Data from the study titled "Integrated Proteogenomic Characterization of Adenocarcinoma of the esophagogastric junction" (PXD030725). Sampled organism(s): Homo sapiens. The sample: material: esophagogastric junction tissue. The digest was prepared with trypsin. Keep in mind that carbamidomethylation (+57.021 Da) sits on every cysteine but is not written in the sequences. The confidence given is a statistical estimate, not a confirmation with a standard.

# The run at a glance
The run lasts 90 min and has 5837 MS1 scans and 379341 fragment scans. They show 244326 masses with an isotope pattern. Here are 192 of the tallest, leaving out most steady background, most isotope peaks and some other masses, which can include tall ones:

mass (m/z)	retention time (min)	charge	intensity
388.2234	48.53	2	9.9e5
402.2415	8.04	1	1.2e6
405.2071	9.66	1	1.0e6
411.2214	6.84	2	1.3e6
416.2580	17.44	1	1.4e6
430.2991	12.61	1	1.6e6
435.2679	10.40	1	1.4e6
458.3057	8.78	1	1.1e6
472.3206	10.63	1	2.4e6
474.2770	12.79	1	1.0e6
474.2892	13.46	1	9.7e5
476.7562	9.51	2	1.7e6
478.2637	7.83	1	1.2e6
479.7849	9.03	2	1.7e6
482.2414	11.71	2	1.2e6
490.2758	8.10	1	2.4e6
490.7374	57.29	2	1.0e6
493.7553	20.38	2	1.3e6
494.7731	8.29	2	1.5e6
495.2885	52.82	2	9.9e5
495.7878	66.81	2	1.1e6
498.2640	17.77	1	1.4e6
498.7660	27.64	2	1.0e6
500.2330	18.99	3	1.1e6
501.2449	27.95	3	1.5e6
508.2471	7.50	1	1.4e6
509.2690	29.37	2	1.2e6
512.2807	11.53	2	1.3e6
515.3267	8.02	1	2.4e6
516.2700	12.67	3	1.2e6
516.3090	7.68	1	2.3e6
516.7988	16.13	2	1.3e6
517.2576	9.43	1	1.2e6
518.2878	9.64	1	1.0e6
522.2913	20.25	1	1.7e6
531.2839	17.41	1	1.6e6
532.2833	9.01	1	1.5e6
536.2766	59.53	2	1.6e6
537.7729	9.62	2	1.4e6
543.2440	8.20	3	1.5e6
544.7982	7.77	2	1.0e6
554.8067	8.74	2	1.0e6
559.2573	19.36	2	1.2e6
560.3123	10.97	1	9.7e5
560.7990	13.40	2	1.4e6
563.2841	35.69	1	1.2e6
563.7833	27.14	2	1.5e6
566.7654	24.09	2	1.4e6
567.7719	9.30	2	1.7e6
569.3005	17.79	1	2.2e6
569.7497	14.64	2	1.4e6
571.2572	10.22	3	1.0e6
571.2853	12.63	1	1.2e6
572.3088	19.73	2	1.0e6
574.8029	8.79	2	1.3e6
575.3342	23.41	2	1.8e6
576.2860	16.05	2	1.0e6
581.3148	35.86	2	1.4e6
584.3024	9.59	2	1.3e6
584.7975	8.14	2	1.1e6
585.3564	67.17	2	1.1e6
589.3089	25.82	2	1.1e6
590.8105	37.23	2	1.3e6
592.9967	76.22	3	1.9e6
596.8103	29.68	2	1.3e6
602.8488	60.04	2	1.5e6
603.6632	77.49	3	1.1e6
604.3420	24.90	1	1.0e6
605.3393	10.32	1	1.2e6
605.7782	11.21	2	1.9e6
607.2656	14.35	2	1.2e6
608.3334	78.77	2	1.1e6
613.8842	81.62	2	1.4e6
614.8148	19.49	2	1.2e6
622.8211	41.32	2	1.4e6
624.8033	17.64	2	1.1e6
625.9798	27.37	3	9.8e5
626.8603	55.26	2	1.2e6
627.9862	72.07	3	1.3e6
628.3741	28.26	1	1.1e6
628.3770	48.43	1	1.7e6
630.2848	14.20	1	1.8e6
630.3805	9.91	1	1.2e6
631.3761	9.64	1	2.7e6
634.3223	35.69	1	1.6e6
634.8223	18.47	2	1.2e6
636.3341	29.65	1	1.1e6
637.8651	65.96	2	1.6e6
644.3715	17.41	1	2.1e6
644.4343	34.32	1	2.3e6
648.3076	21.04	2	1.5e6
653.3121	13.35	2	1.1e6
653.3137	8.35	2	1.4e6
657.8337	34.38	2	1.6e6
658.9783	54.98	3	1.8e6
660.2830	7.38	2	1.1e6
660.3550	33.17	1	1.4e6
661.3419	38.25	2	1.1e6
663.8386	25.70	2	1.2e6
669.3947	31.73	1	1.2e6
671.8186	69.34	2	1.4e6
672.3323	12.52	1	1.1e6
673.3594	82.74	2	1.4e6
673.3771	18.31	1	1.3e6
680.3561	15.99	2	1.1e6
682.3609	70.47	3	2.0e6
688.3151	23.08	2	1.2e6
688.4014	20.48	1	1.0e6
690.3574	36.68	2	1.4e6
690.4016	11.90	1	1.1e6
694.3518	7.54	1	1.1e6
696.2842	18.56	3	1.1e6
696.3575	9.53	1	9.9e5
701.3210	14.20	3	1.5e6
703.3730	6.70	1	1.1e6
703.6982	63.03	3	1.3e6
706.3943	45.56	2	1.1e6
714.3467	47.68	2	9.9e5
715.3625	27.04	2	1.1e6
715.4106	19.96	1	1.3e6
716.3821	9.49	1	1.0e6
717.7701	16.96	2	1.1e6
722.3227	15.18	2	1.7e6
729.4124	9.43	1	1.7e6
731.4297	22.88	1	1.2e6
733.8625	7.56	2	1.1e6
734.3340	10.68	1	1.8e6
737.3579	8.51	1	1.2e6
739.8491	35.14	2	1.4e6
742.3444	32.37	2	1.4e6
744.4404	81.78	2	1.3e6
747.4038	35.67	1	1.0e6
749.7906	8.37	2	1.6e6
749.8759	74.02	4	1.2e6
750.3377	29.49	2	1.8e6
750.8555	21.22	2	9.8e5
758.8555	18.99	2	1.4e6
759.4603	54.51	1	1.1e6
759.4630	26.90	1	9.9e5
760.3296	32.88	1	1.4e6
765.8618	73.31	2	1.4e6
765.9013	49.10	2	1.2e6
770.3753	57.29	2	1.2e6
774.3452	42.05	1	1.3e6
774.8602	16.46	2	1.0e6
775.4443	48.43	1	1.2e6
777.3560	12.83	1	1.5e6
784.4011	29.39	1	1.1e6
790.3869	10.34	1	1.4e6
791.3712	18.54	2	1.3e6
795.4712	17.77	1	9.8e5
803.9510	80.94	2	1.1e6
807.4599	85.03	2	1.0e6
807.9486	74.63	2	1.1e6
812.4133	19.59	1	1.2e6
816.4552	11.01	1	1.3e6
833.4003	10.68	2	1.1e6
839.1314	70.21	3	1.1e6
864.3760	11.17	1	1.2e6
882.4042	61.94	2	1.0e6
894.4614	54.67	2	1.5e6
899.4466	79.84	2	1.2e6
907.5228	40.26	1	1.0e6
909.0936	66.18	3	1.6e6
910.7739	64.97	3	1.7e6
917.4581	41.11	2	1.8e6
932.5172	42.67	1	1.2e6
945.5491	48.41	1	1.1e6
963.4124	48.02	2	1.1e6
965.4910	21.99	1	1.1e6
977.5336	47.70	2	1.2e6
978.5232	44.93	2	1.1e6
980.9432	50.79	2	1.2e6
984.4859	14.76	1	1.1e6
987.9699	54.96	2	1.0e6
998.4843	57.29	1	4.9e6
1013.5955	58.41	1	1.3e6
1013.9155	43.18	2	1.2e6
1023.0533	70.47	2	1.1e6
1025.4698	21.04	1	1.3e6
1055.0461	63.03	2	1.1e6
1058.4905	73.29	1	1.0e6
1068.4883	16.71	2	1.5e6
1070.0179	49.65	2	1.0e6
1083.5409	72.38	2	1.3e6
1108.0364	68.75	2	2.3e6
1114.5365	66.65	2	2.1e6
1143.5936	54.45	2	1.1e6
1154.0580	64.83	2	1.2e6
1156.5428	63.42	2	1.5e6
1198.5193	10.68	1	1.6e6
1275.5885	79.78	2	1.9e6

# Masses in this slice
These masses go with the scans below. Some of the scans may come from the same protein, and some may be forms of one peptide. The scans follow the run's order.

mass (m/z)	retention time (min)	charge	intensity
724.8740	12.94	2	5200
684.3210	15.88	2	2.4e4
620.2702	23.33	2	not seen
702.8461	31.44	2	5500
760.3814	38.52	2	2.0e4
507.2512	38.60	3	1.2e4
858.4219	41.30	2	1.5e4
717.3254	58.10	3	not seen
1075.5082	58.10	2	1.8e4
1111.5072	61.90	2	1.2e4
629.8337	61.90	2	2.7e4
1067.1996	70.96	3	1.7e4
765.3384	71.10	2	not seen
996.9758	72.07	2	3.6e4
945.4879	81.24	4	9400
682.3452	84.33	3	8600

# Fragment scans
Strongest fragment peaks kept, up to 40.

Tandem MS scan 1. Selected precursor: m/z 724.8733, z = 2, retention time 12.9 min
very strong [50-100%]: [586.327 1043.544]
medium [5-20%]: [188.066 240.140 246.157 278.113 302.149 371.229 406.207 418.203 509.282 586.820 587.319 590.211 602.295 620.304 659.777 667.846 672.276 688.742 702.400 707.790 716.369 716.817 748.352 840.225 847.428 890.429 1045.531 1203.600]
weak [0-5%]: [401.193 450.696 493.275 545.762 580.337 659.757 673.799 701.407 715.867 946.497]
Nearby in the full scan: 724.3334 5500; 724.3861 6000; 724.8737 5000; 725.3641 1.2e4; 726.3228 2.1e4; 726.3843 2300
Fragment matches: 246.16 y2; 418.20 y4; 620.30 y6; 748.35 y7; 847.43 y8; 946.50 y9; 1043.54 y10; 586.33 y11++; 667.85 y12++; 278.11 b2; 406.21 b3; 701.41 b6; 1203.60 b11; 602.30 b11++; 715.87 parent-H2O++; 716.37 parent-NH3++
ID: NYKPVVQTTGN[Deamidated]AR
Estimated confidence: 0.98
Alternatives: -
Source protein: Neutral cholesterol ester hydrolase 1 (NCEH1, Q6PIU2)

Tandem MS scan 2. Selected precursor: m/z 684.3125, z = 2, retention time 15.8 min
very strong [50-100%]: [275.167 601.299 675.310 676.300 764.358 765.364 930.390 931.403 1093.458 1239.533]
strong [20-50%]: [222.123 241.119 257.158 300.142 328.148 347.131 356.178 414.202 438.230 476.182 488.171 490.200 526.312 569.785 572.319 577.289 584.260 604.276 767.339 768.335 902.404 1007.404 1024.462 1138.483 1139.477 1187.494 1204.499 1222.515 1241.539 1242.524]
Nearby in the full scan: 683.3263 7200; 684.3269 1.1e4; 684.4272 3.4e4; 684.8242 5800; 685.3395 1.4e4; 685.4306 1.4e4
Fragment matches: 275.17 y2; 438.23 y3; 601.30 y4; 764.36 y5; 1138.48 y8; 1239.53 y9; 604.28 b5; 767.34 b6; 930.39 b7; 1093.46 b8; 257.16 y2-H2O; 1222.52 y9-NH3; 328.15 b3-NH3; 1204.50 b9-NH3; 902.40 a7; 675.31 parent-H2O++; 476.18 TDVC internal; 1139.48 y8 isotope
ID: KTDVCYYYQK
Estimated confidence: 0.99
Alternatives: -
Source protein: Beta-galactoside alpha-2,6-sialyltransferase 1 (ST6GAL1, P15907)

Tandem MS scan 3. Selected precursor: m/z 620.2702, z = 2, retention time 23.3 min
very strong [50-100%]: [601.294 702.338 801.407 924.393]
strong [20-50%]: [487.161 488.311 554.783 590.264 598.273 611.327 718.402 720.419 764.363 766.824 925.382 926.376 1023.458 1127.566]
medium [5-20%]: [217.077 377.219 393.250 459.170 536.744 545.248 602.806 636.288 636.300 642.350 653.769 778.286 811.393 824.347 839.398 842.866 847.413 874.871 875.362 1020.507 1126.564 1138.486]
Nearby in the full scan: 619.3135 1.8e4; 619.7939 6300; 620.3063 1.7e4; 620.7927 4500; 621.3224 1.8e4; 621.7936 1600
Relative to scan 2, this peptide measures about 128.08 Da lighter. Recurring here: that scan's y4, y5 and y8.
Fragment matches: 601.29 y4; 764.36 y5; 924.39 y6; 1023.46 y7; 1138.49 y8; 487.16 CYY internal
ID: TDVCYYYQK
Estimated confidence: 0.99
Alternatives: -
Source protein: Beta-galactoside alpha-2,6-sialyltransferase 1 (ST6GAL1, P15907)

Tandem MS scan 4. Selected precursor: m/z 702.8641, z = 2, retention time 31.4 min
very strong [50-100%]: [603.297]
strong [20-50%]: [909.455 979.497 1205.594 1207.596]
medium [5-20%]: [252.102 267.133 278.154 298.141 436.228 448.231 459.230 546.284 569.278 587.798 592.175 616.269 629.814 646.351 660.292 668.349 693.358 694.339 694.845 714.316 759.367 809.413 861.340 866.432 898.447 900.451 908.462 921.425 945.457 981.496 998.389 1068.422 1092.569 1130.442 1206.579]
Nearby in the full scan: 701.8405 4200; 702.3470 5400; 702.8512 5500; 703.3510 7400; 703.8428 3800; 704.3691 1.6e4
Fragment matches: 908.46 y7; 979.50 y8; 1205.59 y10; 603.30 y10++; 629.81 b11++; 298.14 PEA internal
ID: AKPEASFQVWNK
Estimated confidence: 0.90
Alternatives: -
Source protein: Beta-galactoside alpha-2,6-sialyltransferase 1 (ST6GAL1, P15907)

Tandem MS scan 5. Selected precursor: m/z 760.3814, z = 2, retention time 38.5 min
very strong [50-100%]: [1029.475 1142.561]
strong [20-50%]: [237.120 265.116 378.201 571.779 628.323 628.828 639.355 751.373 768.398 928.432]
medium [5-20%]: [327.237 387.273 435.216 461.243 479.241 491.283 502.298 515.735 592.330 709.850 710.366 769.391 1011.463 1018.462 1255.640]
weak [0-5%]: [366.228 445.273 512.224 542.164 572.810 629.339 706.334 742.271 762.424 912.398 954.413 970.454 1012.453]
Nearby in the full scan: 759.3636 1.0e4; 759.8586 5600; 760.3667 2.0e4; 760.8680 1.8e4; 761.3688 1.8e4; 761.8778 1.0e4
Fragment matches: 387.27 y3; 502.30 y4; 639.36 y5; 768.40 y6; 928.43 y7; 1029.48 y8; 1142.56 y9; 571.78 y9++; 1255.64 y10; 628.32 y10++; 709.85 y11++; 265.12 b2; 378.20 b3; 491.28 b4; 592.33 b5; 1018.46 b8; 1011.46 y8-H2O; 1012.45 y8-NH3; 237.12 a2; 751.37 parent-H2O++; 542.16 CEHD internal; 628.83 y10++ isotope
ID: TYILTCEHDVLR
Estimated confidence: 0.99
Alternatives: -
Source protein: Neutral cholesterol ester hydrolase 1 (NCEH1, Q6PIU2)

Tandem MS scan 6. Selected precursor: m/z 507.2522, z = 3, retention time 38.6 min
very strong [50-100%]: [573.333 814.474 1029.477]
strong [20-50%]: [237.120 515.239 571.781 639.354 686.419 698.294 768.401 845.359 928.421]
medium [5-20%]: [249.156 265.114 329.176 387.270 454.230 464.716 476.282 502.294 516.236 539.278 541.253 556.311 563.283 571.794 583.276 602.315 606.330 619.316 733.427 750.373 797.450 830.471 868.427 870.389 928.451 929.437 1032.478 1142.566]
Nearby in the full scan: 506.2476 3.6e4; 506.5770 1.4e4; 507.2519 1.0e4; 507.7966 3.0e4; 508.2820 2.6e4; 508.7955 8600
Same neutral mass as scan 5, in a different charge state and at about the same time. Shared peaks include scan 5's y3, y4, y5, y6, y7, y8, y9 and y9++.
Fragment matches: 387.27 y3; 502.29 y4; 639.35 y5; 768.40 y6; 928.42 y7; 464.72 y7++; 1029.48 y8; 515.24 y8++; 1142.57 y9; 571.78 y9++; 265.11 b2; 750.37 y6-H2O; 619.32 y10-H2O++; 237.12 a2
ID: TYILTCEHDVLR
Estimated confidence: 0.99
Alternatives: -
Source protein: Neutral cholesterol ester hydrolase 1 (NCEH1, Q6PIU2)
Probably mixed in: SIQLPTTVR, 2+, precursor 507.80. Ions: 476.28 y4; 573.33 y5; 686.42 y6; 814.47 y7

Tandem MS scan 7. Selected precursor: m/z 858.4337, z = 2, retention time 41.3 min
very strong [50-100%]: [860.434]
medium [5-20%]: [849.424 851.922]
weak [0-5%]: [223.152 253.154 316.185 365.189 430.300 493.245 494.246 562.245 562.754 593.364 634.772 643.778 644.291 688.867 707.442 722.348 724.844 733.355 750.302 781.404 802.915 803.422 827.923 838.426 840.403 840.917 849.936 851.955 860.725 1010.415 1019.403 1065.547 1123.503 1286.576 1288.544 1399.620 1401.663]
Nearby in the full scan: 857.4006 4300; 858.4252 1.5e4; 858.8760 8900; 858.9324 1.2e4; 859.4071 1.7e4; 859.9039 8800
Fragment matches: 430.30 y4; 593.36 y5; 1065.55 y9; 733.36 y13++; 365.19 b3; 493.25 b4; 1010.42 b9; 1123.50 b10; 562.25 b10++; 1286.58 b11; 643.78 b11++; 1399.62 b12; 724.84 y13-NH3++; 781.40 y14-NH3++; 634.77 b11-H2O++; 223.15 a2; 849.42 parent-H2O++; 849.94 parent-NH3++
ID: HLNQGTDEDIYLLGK
Estimated confidence: 0.99
Alternatives: -
Source protein: Beta-galactoside alpha-2,6-sialyltransferase 1 (ST6GAL1, P15907)

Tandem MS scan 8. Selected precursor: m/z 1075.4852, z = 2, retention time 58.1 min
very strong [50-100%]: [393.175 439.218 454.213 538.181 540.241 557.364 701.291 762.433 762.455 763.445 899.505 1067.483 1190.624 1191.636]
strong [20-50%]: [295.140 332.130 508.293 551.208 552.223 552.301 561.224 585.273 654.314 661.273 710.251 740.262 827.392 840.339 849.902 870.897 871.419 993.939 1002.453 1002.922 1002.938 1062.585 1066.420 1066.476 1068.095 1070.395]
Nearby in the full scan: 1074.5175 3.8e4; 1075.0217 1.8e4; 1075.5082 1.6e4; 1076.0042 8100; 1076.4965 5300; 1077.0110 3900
Fragment matches: 439.22 y3; 552.30 y4; 762.43 y6; 899.51 y7; 1190.62 y10; 827.39 y14++; 870.90 y15++; 295.14 b2; 1002.45 b17++; 710.25 b6-H2O; 1070.40 b10-H2O; 1066.48 parent-H2O++; 1191.64 y10 isotope
ID: FFDSACTMGAYHPLLYEK
Estimated confidence: 0.99
Alternatives: -
Source protein: Beta-galactoside alpha-2,6-sialyltransferase 1 (ST6GAL1, P15907)

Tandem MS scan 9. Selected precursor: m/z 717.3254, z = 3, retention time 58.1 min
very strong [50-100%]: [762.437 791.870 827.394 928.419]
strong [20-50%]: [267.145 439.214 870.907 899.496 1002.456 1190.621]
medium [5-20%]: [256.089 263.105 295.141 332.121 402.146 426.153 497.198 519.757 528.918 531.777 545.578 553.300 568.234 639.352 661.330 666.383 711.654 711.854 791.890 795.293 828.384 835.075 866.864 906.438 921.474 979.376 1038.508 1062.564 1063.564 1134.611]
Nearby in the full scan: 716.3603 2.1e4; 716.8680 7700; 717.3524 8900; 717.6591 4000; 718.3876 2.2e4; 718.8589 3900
The same neutral mass as scan 8, in a different charge state and at about the same time. The peaks in common include that scan's b2, b17++, y3, y6, y7, y10, y14++ and y15++.
Fragment matches: 439.21 y3; 762.44 y6; 899.50 y7; 1062.56 y8; 531.78 y8++; 1190.62 y10; 661.33 y11++; 711.85 y12++; 791.87 y13++; 827.39 y14++; 870.91 y15++; 928.42 y16++; 295.14 b2; 497.20 b4; 568.23 b5; 1002.46 b17++; 267.15 a2; 711.65 parent-NH3+++; 1063.56 y8 isotope
ID: FFDSACTMGAYHPLLYEK
Estimated confidence: 0.99
Alternatives: -
Source protein: Beta-galactoside alpha-2,6-sialyltransferase 1 (ST6GAL1, P15907)

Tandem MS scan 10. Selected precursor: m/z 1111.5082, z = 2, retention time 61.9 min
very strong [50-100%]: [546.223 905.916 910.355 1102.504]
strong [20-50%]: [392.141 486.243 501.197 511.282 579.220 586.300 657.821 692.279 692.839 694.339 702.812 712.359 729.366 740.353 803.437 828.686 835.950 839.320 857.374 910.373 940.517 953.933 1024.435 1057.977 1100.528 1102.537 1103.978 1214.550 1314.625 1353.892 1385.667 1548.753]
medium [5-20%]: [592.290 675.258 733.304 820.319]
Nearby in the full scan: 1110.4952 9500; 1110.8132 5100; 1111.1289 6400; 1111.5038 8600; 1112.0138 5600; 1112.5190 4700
Fragment matches: 803.44 y6; 940.52 y7; 1100.53 y8; 1214.55 y9; 692.84 y11++; 953.93 y15++; 546.22 b5; 675.26 b6; 1024.44 b17++; 820.32 b7-H2O; 1102.50 parent-H2O++
ID: EADVMEYAVNCHVITWER
Estimated confidence: 0.99
Alternatives: -
Source protein: Phosphatidylserine synthase 1 (PTDSS1, P48651)

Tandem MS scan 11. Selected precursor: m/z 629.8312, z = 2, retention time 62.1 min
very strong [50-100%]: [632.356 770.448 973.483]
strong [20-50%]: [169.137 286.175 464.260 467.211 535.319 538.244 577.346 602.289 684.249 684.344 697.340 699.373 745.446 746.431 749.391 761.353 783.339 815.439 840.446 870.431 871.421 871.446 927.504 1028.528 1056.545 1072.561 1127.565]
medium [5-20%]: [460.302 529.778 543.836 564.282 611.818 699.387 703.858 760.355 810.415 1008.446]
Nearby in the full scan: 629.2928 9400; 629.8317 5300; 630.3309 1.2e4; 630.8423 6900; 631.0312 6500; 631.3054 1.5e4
Fragment matches: 697.34 y7; 810.42 y8; 973.48 y9; 1072.56 y10; 286.18 b3; 699.39 b6; 870.43 b9; 1056.55 b10; 1127.57 b11; 564.28 b11++; 1028.53 a10
ID: SVVYIHGGGWAL
Estimated confidence: 0.99
Alternatives: -
Source protein: Neutral cholesterol ester hydrolase 1 (NCEH1, Q6PIU2)

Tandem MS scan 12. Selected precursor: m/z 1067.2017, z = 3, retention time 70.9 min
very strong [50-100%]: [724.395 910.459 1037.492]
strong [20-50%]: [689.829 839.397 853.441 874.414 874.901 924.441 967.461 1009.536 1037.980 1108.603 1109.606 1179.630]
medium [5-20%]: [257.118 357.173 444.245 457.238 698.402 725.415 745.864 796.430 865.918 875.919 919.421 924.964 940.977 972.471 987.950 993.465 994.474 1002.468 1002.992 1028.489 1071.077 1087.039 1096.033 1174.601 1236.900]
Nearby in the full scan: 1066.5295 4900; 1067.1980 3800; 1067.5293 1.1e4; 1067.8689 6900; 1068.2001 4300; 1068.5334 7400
Fragment matches: 457.24 y4; 724.40 y7; 853.44 y8; 910.46 y9; 1009.54 y10; 1108.60 y11; 1179.63 y12; 745.86 b13++; 874.41 b16++; 967.46 b18++; 1096.03 b21++; 1037.49 b20-H2O++; 1087.04 b21-H2O++
ID: ILTVEDHYYEGGIGEAVSSAVVGEPGITVTH
Estimated confidence: 0.90
Alternatives: -
Source protein: Transketolase (TKT, P29401)

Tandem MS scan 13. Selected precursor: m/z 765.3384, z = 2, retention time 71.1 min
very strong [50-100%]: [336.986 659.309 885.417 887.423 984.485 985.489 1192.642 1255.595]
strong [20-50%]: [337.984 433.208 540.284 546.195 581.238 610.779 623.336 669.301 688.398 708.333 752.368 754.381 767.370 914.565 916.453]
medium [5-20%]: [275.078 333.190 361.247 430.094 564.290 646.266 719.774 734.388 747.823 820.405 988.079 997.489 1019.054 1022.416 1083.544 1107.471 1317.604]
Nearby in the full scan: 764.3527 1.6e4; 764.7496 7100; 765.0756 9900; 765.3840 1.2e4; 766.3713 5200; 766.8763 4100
Fragment matches: 361.25 y3; 623.34 y5; 754.38 y6; 885.42 y7; 984.49 y8; 1083.54 y9; 1255.60 y11; 708.33 y12++; 275.08 b2; 546.20 b5; 430.09 b4-NH3; 985.49 y8 isotope
ID: NCN[Deamidated]GVVMMFDITK
Estimated confidence: 0.95
Alternatives: -
Source protein: Rab-like protein 6 (RABL6, Q3YEC7)

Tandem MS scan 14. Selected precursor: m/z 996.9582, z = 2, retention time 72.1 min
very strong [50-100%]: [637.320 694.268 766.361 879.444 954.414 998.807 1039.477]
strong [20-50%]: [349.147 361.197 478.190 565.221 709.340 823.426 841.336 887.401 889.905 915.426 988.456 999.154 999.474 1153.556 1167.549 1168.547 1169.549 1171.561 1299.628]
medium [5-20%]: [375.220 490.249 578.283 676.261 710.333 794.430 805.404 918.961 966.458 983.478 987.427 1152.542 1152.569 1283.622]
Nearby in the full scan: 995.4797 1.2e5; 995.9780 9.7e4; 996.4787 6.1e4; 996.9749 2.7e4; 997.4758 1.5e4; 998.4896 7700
Fragment matches: 375.22 y3; 490.25 y4; 637.32 y5; 766.36 y6; 879.44 y7; 1039.48 y8; 1152.57 y9; 1299.63 y10; 915.43 y15++; 349.15 b3; 478.19 b4; 565.22 b5; 694.27 b6; 841.34 b7; 954.41 b8; 676.26 b6-H2O
ID: YGQESEFLCLEFDEVK
Estimated confidence: 0.90
Alternatives: -
Source protein: COMM domain-containing protein 1 (COMMD1, Q8N668)

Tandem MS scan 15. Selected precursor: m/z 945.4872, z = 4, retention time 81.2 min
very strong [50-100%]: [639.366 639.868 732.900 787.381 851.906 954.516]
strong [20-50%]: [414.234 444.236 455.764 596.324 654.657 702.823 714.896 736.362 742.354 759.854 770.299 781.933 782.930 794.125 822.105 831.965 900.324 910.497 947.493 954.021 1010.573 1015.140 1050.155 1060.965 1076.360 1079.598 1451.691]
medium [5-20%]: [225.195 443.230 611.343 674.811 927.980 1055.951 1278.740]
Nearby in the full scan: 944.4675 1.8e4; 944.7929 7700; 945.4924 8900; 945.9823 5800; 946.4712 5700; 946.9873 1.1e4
Fragment matches: 1010.57 y9; 639.37 y12++; 781.93 y15++; 910.50 y18++; 954.02 y19++; 787.38 b14++; 851.91 b15++; 225.20 a2; 639.87 y12++ isotope
ID: [Delta:H(2)C(2)]-ILTVEDHYYEGGIGEAVSSAVVGEPGITVTHLAVNR
Estimated confidence: 0.30
Alternatives: other - 0.70
Source protein: Transketolase (TKT, P29401), if the peptide is right

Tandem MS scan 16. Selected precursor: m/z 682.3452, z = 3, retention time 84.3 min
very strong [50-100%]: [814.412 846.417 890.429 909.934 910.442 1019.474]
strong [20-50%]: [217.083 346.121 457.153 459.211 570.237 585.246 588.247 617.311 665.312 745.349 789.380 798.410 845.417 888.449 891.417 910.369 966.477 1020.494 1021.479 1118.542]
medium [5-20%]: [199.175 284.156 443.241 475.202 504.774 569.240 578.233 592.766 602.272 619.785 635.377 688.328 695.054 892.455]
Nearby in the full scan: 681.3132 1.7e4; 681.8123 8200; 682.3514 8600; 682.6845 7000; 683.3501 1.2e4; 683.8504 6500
Fragment matches: 617.31 y4; 890.43 y6; 1019.47 y7; 1118.54 y8; 745.35 y11++; 845.42 y13++; 909.93 y14++; 966.48 y15++; 814.41 b7; 346.12 SEE internal; 910.44 y14++ isotope
ID: LLELSEELVESWWFHK
Estimated confidence: 0.99
Alternatives: -
Source protein: Protein disulfide isomerase CRELD1 (CRELD1, Q96HD1)

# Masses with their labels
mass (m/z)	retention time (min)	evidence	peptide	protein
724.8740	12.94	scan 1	NYKPVVQTTGN[Deamidated]AR	NCEH1
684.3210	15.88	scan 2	KTDVCYYYQK	ST6GAL1
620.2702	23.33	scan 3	TDVCYYYQK	ST6GAL1
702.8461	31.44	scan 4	AKPEASFQVWNK	ST6GAL1
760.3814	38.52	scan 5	TYILTCEHDVLR	NCEH1
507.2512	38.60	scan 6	TYILTCEHDVLR	NCEH1
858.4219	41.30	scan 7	HLNQGTDEDIYLLGK	ST6GAL1
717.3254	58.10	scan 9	FFDSACTMGAYHPLLYEK	ST6GAL1
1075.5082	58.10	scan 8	FFDSACTMGAYHPLLYEK	ST6GAL1
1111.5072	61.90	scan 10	EADVMEYAVNCHVITWER	PTDSS1
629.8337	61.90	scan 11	SVVYIHGGGWAL	NCEH1
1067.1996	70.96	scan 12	ILTVEDHYYEGGIGEAVSSAVVGEPGITVTH	TKT
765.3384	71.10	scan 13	NCN[Deamidated]GVVMMFDITK	RABL6
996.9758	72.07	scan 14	YGQESEFLCLEFDEVK	COMMD1
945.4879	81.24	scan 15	[Delta:H(2)C(2)]-ILTVEDHYYEGGIGEAVSSAVVGEPGITVTHLAVNR (only a guess)	TKT, if the peptide is right
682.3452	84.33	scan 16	LLELSEELVESWWFHK	CRELD1

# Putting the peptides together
- Scans 1, 5, 6 and 11: 3 peptides of Neutral cholesterol ester hydrolase 1 (NCEH1, Q6PIU2). These scans cover residues 108-119, 299-311 and 340-351 of its 408 residues.
- Scans 2, 3, 4, 7, 8 and 9: 5 peptides of Beta-galactoside alpha-2,6-sialyltransferase 1 (ST6GAL1, P15907). These scans cover residues 87-98, 349-376 and 381-395 of its 406 residues.